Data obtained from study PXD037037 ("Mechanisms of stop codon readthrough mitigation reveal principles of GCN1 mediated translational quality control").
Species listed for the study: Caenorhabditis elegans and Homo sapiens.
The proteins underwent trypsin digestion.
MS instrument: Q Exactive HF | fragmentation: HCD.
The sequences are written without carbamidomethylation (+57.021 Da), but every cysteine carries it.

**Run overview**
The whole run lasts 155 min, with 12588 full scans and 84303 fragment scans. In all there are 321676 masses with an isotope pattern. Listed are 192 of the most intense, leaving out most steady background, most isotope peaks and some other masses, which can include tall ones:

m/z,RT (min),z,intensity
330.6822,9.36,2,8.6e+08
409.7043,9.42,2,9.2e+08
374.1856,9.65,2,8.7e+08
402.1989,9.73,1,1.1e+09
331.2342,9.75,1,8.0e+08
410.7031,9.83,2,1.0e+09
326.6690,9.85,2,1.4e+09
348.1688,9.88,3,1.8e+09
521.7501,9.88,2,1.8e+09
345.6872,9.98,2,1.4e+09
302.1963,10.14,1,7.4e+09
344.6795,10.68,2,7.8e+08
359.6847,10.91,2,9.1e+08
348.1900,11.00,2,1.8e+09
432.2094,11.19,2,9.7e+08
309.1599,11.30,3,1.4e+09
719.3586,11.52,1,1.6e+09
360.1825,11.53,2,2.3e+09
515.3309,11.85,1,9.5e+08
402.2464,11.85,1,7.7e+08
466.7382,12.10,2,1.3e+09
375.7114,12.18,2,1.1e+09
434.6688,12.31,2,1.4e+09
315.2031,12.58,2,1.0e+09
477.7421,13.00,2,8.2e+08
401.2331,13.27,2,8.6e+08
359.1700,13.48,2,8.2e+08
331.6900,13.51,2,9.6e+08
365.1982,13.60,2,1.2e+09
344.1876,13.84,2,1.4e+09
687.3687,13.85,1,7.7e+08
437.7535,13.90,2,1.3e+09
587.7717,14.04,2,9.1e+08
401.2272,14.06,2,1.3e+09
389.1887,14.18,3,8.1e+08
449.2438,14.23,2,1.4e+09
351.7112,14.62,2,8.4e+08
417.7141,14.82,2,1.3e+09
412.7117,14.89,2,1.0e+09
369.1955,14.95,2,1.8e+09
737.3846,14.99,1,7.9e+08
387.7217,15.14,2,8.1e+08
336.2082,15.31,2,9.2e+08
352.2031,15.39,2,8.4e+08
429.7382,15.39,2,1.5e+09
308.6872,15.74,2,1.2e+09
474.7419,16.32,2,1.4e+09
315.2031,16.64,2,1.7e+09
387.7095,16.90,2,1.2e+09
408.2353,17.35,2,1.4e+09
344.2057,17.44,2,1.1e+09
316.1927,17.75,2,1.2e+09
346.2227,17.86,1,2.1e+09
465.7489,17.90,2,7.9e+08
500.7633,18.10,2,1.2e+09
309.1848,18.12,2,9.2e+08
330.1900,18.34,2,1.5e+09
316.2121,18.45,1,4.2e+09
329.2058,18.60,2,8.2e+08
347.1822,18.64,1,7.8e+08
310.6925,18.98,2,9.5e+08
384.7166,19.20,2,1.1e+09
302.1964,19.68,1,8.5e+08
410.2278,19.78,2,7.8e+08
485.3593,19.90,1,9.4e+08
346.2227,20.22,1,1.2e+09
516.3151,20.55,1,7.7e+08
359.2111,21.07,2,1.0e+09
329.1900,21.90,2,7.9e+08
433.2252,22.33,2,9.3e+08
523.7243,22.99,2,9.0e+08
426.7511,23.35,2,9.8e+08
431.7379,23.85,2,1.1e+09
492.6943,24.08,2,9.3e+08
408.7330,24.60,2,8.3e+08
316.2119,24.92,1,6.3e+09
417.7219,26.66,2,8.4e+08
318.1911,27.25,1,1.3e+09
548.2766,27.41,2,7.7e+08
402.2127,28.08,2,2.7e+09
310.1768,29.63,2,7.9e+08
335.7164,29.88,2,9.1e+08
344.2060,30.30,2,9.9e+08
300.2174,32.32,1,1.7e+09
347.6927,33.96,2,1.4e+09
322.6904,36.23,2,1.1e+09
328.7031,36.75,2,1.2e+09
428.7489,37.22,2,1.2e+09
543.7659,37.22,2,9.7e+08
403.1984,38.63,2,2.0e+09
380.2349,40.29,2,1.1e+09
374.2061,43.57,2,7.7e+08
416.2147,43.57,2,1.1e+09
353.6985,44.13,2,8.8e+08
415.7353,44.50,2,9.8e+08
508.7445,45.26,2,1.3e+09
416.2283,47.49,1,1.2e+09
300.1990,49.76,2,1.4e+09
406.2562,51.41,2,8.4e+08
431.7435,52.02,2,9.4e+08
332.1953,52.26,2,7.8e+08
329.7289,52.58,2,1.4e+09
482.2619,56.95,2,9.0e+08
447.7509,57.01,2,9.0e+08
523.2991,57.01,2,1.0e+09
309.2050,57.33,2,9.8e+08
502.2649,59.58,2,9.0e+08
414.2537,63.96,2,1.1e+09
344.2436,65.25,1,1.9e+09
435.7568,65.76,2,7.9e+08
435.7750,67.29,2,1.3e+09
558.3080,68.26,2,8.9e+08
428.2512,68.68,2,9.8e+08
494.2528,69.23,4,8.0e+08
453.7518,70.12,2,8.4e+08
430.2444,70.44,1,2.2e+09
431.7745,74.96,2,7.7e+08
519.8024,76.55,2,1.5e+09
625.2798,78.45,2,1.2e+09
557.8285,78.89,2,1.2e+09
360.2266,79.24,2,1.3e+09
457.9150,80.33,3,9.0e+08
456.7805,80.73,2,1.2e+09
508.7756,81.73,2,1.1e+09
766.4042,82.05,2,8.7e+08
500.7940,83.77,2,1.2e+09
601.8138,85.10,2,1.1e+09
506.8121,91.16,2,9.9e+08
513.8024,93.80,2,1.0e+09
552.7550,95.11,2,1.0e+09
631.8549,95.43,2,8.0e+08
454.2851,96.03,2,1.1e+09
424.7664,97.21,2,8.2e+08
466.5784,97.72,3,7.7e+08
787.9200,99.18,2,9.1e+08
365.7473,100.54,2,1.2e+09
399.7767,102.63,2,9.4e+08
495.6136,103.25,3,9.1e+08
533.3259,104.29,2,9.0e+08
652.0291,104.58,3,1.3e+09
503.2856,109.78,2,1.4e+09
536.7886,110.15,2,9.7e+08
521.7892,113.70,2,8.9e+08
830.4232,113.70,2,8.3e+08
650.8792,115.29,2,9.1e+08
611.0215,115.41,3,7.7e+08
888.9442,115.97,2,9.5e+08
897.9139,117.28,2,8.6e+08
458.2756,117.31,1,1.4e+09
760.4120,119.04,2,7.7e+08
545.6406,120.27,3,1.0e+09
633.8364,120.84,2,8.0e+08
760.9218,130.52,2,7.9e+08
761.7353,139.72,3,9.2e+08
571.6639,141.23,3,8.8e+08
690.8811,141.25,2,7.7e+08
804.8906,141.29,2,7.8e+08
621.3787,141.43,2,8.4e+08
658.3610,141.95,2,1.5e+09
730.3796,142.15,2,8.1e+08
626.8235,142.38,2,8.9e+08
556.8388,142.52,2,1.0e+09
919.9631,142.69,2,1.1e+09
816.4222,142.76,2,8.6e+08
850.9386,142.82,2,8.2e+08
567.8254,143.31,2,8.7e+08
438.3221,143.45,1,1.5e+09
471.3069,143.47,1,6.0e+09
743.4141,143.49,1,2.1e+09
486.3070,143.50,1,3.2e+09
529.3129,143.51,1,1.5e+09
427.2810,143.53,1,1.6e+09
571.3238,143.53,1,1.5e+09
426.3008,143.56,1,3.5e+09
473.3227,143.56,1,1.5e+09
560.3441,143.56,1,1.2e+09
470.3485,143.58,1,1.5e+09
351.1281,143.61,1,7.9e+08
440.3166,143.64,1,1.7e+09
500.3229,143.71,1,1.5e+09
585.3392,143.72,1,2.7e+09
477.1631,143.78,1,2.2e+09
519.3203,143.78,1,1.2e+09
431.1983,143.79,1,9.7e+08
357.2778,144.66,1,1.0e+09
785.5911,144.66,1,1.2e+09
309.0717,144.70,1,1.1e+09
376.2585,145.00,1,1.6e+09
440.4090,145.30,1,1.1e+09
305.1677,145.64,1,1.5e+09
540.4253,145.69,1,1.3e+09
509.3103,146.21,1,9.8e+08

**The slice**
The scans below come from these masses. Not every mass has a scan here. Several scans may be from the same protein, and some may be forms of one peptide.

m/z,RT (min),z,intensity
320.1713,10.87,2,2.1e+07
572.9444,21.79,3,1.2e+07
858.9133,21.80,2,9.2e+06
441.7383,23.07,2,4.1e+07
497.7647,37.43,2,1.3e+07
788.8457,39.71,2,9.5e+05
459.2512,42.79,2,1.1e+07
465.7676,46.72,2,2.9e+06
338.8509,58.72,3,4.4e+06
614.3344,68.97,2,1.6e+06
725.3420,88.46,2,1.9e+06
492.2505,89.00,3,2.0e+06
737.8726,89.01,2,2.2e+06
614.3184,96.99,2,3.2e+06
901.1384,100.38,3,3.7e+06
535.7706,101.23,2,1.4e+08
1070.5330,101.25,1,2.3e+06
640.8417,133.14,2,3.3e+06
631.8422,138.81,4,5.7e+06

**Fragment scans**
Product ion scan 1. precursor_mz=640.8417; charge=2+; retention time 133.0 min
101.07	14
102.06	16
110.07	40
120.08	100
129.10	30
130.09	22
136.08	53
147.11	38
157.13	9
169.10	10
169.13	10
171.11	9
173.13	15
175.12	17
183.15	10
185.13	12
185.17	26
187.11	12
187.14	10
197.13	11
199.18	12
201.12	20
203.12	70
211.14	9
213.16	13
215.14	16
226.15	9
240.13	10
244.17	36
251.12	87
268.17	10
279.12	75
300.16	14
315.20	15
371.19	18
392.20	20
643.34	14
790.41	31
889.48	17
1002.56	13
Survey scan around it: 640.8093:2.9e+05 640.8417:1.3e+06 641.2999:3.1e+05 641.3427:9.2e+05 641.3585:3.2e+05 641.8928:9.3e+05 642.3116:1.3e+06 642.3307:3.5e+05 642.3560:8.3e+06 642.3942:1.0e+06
Call: FMLVFAEQAPK (confidence 99%)
Explained peaks: Imm-F at 120.08 | a(2) at 251.12 | b(2) at 279.12 | y(1) at 147.11 | y(2) at 244.17 | y(7) at 790.41 | y(1)-H2O at 129.10 | int(LV-CO) at 185.17 | y(1)-NH3 at 130.09 | b(3) at 392.20 | y(8) at 889.48 | Imm-E at 102.06 | y(3) at 315.20 | y(6) at 643.34 | Imm-Q at 101.07 | y(9) at 1002.56 | int(LV) at 213.16 | int(AP) at 169.10 | y(2)-H2O at 226.15

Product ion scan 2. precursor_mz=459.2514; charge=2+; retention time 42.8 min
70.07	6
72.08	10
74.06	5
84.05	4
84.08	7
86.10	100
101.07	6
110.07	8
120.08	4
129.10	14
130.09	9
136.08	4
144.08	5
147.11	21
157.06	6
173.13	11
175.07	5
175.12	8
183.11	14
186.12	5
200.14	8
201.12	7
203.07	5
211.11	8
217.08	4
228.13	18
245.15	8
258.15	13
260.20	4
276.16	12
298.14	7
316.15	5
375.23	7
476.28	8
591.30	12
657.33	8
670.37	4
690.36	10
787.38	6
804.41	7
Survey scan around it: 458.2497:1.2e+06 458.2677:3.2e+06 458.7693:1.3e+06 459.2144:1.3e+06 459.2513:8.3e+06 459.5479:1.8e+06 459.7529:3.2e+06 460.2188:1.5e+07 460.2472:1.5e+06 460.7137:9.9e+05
Call: LNVDTVEK (confidence 99%)
Explained peaks: Imm-L/I at 86.10 | y(1) at 147.11 | b(2) at 228.13 | y(1)-H2O at 129.10 | int(TV-H2O) at 183.11 | y(2)-H2O at 258.15 | y(2) at 276.16 | y(5) at 591.30 | int(TV-CO) at 173.13 | y(6) at 690.36 | Imm-V at 72.08 | y(1)-NH3 at 130.09 | a(2) at 200.14 | y(4) at 476.28 | b(2)-NH3 at 211.11 | y(3) at 375.23 | y(7) at 804.41 | int(TV) at 201.12 | int(VDT-H2O) at 298.14 | Imm-K-NH3 at 84.08 | y(7)-NH3 at 787.38 | Imm-T at 74.06 | int(VDT) at 316.15 | int(DT) at 217.08 | Imm-E-H2O at 84.05

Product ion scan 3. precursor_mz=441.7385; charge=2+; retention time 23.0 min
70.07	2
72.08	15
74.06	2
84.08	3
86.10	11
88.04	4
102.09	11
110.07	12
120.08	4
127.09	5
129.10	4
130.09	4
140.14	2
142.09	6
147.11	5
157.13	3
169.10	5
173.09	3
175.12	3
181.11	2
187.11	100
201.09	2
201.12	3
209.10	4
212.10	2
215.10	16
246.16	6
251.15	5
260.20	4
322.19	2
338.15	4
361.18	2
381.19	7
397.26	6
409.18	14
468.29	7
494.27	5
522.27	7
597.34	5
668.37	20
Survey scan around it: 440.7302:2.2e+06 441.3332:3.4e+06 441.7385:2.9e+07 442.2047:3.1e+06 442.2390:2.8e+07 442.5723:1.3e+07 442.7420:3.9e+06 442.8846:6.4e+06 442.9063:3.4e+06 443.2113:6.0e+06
Call: DVAEAHLK (confidence 99%)
Explained peaks: a(2) at 187.11 | y(6) at 668.37 | b(2) at 215.10 | Imm-V at 72.08 | int(AEAH) at 409.18 | Imm-H at 110.07 | Imm-L/I at 86.10 | y(4) at 468.29 | y(3) at 397.26 | y(5) at 597.34 | y(1) at 147.11 | int(HL) at 251.15 | a(1) at 88.04 | int(AH) at 209.10 | y(1)-H2O at 129.10 | y(1)-NH3 at 130.09 | int(EAH) at 338.15 | y(2) at 260.20 | int(AE-CO) at 173.09 | Imm-K-NH3 at 84.08 | int(AE) at 201.09 | int(AHL) at 322.19 | int(AH-CO) at 181.11

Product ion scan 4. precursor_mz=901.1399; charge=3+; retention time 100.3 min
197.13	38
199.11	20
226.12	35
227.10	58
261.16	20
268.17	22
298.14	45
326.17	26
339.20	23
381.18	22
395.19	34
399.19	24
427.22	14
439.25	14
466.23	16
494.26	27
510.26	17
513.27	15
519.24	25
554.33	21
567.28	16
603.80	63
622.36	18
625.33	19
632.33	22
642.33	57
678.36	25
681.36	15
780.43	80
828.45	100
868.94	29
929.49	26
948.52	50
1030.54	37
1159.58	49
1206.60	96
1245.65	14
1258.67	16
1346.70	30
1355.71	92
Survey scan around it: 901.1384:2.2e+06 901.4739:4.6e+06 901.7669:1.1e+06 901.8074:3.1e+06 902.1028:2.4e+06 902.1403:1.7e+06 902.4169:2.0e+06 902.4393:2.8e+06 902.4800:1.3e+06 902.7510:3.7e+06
Call: SAKPEPAVPAPEATPVETTPVIEENK (confidence 99%)
Explained peaks: y(7) at 828.45 | y(12) at 1355.71 | b(8) at 780.43 | int(PE) at 227.10 | b(10) at 948.52 | y(10) at 1159.58 | int(EPA) at 298.14 | int(VP) at 197.13 | y(9) at 1030.54 | int(PEPA) at 395.19 | b(14) at 1346.70 | y(16)-NH3++ at 868.94 | int(PEPAV) at 494.26 | y(8) at 929.49 | int(PVE) at 326.17 | y(4) at 519.24 | y(12)++ at 678.36 | int(PEAT) at 399.19 | int(AVPA) at 339.20 | int(PAV) at 268.17 | y(5) at 632.33 | int(TP) at 199.11 | y(2) at 261.16 | int(PAPEAT) at 567.28 | y(11) at 1258.67 | b(7) at 681.36 | b(5) at 513.27 | int(TPVE) at 427.22 | b(13) at 1245.65

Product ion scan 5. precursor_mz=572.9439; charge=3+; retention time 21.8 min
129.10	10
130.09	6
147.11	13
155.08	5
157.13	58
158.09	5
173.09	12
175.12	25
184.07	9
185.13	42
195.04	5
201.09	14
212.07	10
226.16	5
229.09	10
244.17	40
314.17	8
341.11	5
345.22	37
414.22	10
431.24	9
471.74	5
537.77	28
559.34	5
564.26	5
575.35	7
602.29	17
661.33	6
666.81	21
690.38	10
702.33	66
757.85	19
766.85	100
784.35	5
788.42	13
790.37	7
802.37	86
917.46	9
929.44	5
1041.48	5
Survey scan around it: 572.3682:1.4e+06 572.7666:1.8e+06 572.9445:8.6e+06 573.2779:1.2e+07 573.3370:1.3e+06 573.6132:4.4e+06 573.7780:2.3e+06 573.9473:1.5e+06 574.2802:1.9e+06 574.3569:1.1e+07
Call: LAEAEEQRETEQQR (confidence 99%)
Explained peaks: y(12)++ at 766.85 | y(13)++ at 802.37 | y(11)++ at 702.33 | a(2) at 157.13 | b(2) at 185.13 | y(8)++ at 537.77 | y(1) at 175.12 | y(10)++ at 666.81 | y(12)-H2O++ at 757.85 | y(9)++ at 602.29 | int(AE) at 201.09 | int(AE-CO) at 173.09 | y(3) at 431.24 | b(3) at 314.17 | y(6) at 790.37 | y(5) at 661.33 | y(1)-NH3 at 158.09 | y(7)-NH3 at 929.44

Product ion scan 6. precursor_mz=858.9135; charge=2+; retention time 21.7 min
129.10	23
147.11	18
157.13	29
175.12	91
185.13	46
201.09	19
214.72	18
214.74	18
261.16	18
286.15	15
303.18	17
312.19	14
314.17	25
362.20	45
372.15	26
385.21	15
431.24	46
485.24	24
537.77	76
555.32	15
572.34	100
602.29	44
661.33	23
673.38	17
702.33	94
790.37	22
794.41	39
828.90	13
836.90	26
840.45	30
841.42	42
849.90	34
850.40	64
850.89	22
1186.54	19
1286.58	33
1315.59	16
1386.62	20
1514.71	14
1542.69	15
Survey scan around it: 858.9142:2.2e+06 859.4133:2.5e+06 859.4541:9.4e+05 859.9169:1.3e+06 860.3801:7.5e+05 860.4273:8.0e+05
Same neutral mass as scan 5, at another charge and at about the same time. Recurring here: scan 5's b(3), y(1), y(3), y(5), y(6), y(8)++, y(9)++ and y(11)++.
Call: LAEAEEQRETEQQR (confidence 99%)
Explained peaks: y(11)++ at 702.33 | y(1) at 175.12 | y(8)++ at 537.77 | prec-NH3++ at 850.40 | y(3) at 431.24 | b(2) at 185.13 | y(9)++ at 602.29 | prec-H2O++ at 849.90 | b(11) at 1286.58 | a(2) at 157.13 | b(3) at 314.17 | y(5) at 661.33 | y(6) at 790.37 | y(11)-NH3 at 1386.62 | y(9)-NH3 at 1186.54 | int(AE) at 201.09 | y(2) at 303.18 | y(10)-NH3 at 1315.59 | y(2)-NH3 at 286.15 | b(13) at 1542.69 | b(4) at 385.21 | a(13) at 1514.71

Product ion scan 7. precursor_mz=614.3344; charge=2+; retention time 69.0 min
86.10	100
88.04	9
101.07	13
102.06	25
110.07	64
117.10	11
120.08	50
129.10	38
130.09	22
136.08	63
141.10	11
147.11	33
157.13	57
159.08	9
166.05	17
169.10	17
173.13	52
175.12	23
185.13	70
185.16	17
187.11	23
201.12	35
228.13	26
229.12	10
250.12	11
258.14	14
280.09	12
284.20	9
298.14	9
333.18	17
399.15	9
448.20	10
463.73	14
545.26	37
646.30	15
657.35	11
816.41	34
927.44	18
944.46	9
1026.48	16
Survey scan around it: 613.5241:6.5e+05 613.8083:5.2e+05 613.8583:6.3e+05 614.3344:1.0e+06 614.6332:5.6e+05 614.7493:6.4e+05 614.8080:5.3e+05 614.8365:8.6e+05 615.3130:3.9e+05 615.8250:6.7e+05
Call: AIVQGLTPDGEK (confidence 99%)
Explained peaks: Imm-L/I at 86.10 | b(2) at 185.13 | a(2) at 157.13 | y(1)-H2O at 129.10 | y(5) at 545.26 | y(8) at 816.41 | y(1) at 147.11 | int(VQ) at 228.13 | Imm-E at 102.06 | y(1)-NH3 at 130.09 | y(9)-NH3 at 927.44 | y(3) at 333.18 | y(6) at 646.30 | y(9)-H2O++ at 463.73 | y(2)-H2O at 258.14 | Imm-Q at 101.07 | y(4) at 448.20 | b(3) at 284.20 | y(9) at 944.46 | int(PDGE) at 399.15 | Imm-D at 88.04

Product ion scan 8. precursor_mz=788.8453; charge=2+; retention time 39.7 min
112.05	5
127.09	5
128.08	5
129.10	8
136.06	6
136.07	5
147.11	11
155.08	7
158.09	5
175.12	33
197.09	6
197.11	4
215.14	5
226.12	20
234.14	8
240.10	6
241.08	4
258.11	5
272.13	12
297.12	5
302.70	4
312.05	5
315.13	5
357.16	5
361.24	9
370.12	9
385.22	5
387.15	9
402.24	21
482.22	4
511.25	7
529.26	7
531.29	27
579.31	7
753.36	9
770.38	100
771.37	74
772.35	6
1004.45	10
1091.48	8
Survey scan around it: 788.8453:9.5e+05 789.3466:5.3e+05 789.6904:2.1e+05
Call: PGAMESPNESEDVSK (confidence 99%)
Explained peaks: b(3) at 226.12 | y(1) at 147.11 | y(9) at 1004.45 | y(10) at 1091.48 | y(1)-H2O at 129.10 | y(2) at 234.14 | b(2) at 155.08 | b(4) at 357.16 | a(2) at 127.09

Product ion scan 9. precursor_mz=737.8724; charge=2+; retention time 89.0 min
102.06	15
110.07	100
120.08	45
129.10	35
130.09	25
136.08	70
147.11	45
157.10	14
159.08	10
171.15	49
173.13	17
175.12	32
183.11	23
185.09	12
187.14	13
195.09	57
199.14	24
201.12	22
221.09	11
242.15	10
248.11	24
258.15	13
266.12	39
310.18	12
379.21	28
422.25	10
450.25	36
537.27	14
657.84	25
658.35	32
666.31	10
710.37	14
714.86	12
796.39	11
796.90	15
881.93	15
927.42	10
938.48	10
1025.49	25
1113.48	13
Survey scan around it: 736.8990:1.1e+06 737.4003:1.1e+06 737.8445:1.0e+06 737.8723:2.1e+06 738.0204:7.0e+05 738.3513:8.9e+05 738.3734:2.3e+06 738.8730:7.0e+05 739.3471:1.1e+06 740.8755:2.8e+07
Call: HGALAPYVENFEK (confidence 99%)
Explained peaks: Imm-H at 110.07 | Imm-Y at 136.08 | b(2) at 195.09 | y(1) at 147.11 | Imm-F at 120.08 | b(3) at 266.12 | b(5) at 450.25 | y(1)-H2O at 129.10 | b(4) at 379.21 | y(1)-NH3 at 130.09 | y(8) at 1025.49 | b(3)-H2O at 248.11 | Imm-E at 102.06 | y(4) at 537.27 | b(7) at 710.37 | y(2)-H2O at 258.15 | a(5) at 422.25 | int(GAL) at 242.15 | b(9) at 938.48 | y(5) at 666.31

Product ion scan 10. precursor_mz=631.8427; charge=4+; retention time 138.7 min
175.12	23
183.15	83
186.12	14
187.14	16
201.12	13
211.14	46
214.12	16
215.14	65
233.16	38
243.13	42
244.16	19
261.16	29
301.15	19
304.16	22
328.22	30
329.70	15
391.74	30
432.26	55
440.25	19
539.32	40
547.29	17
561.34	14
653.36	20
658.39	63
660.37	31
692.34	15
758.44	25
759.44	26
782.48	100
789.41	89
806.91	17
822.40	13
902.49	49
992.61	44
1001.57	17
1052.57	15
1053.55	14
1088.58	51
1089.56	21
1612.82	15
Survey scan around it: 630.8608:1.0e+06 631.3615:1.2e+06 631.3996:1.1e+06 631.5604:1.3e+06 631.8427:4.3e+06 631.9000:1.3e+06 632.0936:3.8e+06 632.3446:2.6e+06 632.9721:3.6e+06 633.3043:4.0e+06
Call: AALESVNVKPDALQWIEIDERK (confidence 90%)
Explained peaks: y(6) at 789.41 | y(3) at 432.26 | y(8) at 1088.58 | y(7) at 902.49 | y(5) at 660.37 | int(SVN) at 301.15 | int(VKPD) at 440.25 | y(4) at 547.29 | y(13)++ at 806.91 | y(13) at 1612.82

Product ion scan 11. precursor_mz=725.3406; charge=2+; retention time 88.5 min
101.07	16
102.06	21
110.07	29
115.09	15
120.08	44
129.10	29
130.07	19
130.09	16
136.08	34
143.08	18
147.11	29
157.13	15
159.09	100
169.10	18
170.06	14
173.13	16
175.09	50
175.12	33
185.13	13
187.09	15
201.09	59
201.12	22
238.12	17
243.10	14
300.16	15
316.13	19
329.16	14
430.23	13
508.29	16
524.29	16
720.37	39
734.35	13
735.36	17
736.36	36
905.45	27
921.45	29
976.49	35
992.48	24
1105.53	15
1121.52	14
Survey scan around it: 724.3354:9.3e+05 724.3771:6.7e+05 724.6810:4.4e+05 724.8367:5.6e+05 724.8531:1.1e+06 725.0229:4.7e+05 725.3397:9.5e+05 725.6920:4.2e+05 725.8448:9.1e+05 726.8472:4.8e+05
Call: no peptide assigned

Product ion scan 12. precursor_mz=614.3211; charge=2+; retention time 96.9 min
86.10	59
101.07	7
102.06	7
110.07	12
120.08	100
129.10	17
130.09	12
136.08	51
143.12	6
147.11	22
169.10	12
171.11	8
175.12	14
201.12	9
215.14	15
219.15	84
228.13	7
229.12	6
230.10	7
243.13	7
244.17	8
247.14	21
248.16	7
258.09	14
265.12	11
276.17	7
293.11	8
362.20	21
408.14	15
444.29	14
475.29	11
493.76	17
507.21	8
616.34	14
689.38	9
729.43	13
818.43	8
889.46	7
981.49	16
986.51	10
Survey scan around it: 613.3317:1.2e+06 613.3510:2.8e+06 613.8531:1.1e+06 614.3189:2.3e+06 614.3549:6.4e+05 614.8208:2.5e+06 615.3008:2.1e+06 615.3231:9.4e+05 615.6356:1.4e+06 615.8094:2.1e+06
Call: FVYEDVINTK (confidence 99%)
Explained peaks: Imm-F at 120.08 | a(2) at 219.15 | Imm-L/I at 86.10 | Imm-Y at 136.08 | y(1) at 147.11 | y(3) at 362.20 | b(2) at 247.14 | y(1)-H2O at 129.10 | y(8) at 981.49 | int(YED) at 408.14 | y(1)-NH3 at 130.09 | y(4) at 475.29 | int(YE-CO) at 265.12 | y(6) at 689.38 | y(7) at 818.43 | int(VYED) at 507.21 | int(YE) at 293.11 | y(2) at 248.16 | Imm-E at 102.06 | int(IN) at 228.13

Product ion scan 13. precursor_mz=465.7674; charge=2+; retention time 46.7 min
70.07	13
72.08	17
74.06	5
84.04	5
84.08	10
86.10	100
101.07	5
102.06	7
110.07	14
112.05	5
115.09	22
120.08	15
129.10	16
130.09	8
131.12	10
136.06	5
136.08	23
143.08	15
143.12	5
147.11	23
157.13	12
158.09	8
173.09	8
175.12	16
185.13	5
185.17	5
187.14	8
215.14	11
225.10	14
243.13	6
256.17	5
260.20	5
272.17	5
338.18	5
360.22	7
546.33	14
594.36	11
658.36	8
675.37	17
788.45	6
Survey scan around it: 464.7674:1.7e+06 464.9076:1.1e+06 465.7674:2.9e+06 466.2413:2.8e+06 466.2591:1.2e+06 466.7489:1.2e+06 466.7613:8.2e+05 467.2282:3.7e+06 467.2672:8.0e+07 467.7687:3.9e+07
Call: AALESVNVK (confidence 99%)
Explained peaks: Imm-L/I at 86.10 | y(1) at 147.11 | a(2) at 115.09 | y(6) at 675.37 | Imm-V at 72.08 | y(1)-H2O at 129.10 | b(2) at 143.08 | y(5) at 546.33 | int(AL-CO) at 157.13 | int(LE-CO) at 215.14 | Imm-K-NH3 at 84.08 | y(1)-NH3 at 130.09 | Imm-E at 102.06 | y(3) at 360.22 | int(LE) at 243.13 | y(7) at 788.45 | Imm-E-H2O at 84.04 | b(3) at 256.17 | int(AL) at 185.13

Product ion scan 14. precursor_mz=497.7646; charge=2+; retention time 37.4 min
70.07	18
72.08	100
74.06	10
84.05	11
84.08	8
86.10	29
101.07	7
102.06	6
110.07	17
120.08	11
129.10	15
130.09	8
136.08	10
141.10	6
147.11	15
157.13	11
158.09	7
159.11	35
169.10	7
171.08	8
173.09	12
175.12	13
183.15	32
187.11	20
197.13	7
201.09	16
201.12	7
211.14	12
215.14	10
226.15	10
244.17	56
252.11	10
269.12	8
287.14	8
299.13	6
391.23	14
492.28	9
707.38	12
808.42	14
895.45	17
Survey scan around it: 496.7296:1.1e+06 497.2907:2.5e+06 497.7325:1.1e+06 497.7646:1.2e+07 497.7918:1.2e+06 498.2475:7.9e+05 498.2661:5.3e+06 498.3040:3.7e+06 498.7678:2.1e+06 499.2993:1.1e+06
Call: VSTSQTFPK (confidence 99%)
Explained peaks: Imm-V at 72.08 | y(2) at 244.17 | a(2) at 159.11 | b(2) at 187.11 | Imm-P at 70.07 | y(8) at 895.45 | y(1)-H2O at 129.10 | y(1) at 147.11 | y(7) at 808.42 | y(3) at 391.23 | Imm-F at 120.08 | Imm-Q-NH3 at 84.05 | Imm-T at 74.06 | y(2)-H2O at 226.15 | y(4) at 492.28 | Imm-K-NH3 at 84.08 | y(1)-NH3 at 130.09 | Imm-Q at 101.07 | b(2)-H2O at 169.10

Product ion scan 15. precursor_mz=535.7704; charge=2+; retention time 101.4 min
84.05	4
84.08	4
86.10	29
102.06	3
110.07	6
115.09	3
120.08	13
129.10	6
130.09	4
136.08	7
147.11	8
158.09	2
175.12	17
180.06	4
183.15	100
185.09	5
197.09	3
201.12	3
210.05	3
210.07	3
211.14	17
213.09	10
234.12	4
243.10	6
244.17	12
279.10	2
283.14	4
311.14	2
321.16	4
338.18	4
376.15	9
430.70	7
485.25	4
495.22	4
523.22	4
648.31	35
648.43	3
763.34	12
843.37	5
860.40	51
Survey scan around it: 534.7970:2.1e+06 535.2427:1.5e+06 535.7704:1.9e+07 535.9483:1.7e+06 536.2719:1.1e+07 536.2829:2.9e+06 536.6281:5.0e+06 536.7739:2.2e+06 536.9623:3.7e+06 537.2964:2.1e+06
Call: PIPDYFYR (confidence 99%)
Explained peaks: a(2) at 183.15 | y(6) at 860.40 | y(4) at 648.31 | Imm-L/I at 86.10 | b(2) at 211.14 | y(1) at 175.12 | Imm-F at 120.08 | y(5) at 763.34 | int(PD) at 213.09 | int(PDY) at 376.15 | y(6)++ at 430.70 | Imm-Y at 136.08 | int(PD-CO) at 185.09 | y(6)-NH3 at 843.37 | y(3) at 485.25 | int(YF-CO) at 283.14 | y(2) at 338.18 | int(PDYF) at 523.22 | y(2)-NH3 at 321.16 | int(DY) at 279.10 | int(YF) at 311.14 | y(1)-NH3 at 158.09

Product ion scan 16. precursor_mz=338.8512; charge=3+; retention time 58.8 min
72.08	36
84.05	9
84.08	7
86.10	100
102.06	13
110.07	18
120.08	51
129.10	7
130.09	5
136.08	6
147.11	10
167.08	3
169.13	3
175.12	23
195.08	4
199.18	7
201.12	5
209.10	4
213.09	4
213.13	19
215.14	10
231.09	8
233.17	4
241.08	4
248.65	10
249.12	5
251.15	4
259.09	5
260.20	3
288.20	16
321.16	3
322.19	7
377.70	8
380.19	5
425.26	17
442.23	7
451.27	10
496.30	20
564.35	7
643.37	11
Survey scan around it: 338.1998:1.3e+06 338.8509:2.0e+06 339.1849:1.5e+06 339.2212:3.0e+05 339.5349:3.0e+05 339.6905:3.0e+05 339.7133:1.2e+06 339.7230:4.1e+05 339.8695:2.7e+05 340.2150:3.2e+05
Call: LEEFAHLR (confidence 99%)
Explained peaks: Imm-L/I at 86.10 | Imm-F at 120.08 | y(1) at 175.12 | y(4) at 496.30 | y(3)++ at 213.13 | Imm-H at 110.07 | y(3) at 425.26 | y(2) at 288.20 | Imm-E at 102.06 | y(5) at 643.37 | y(4)++ at 248.65 | a(2) at 215.14 | Imm-E-H2O at 84.05 | y(6)-H2O++ at 377.70 | y(5)++ at 322.19 | y(7)-H2O++ at 442.23 | int(EE) at 259.09 | int(EE-H2O) at 241.08 | int(AH) at 209.10 | int(HL) at 251.15

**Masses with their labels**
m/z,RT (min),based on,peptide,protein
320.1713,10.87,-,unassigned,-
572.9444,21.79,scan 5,LAEAEEQRETEQQR,3-dehydrosphinganine reductase (U4PBL3)
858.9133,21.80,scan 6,LAEAEEQRETEQQR,3-dehydrosphinganine reductase (U4PBL3)
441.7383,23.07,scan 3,DVAEAHLK,3-dehydrosphinganine reductase (U4PBL3)
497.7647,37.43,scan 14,VSTSQTFPK,hex-3
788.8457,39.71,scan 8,PGAMESPNESEDVSK,natc-1
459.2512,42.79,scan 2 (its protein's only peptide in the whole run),LNVDTVEK,C53H9.3 (rests on one peptide)
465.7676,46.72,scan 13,AALESVNVK,glrx-10
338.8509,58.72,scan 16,LEEFAHLR,hex-3
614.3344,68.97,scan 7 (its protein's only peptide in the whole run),AIVQGLTPDGEK,pcyt-2.2 (rests on one peptide)
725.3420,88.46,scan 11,unassigned,-
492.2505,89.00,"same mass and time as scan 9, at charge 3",HGALAPYVENFEK,pri-1
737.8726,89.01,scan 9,HGALAPYVENFEK,pri-1
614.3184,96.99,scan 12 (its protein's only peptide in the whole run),FVYEDVINTK,Aminotransferase class I/classII large domain-containing protein (G5EE32) (rests on one peptide)
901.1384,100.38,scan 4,SAKPEPAVPAPEATPVETTPVIEENK,tin-9.2
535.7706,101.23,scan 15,PIPDYFYR,ndub-2
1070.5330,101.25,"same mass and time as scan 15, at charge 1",PIPDYFYR,ndub-2
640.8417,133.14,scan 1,FMLVFAEQAPK,tin-9.2
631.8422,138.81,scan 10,AALESVNVKPDALQWIEIDERK,glrx-10

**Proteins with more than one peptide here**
- Scans 1 and 4: 2 peptides of Mitochondrial import inner membrane translocase subunit Tim10B (tin-9.2, Q9Y0V2). These scans cover residues 59-69 and 85-110 of its 111 residues.
- Scans 3, 5 and 6: 2 peptides of 3-dehydrosphinganine reductase (CELE_Y37E11AM.3, U4PBL3). These scans cover residues 257-264 and 331-344 of its 347 residues.
- Scans 10 and 13: 2 peptides of Glutaredoxin-1 (glrx-10, Q9N456). These scans cover residues 31-52 of its 105 residues.
- Scans 14 and 16: 2 peptides of beta-N-acetylhexosaminidase (hex-3, G5EDG9). These scans cover residues 201-208 and 569-577 of its 591 residues.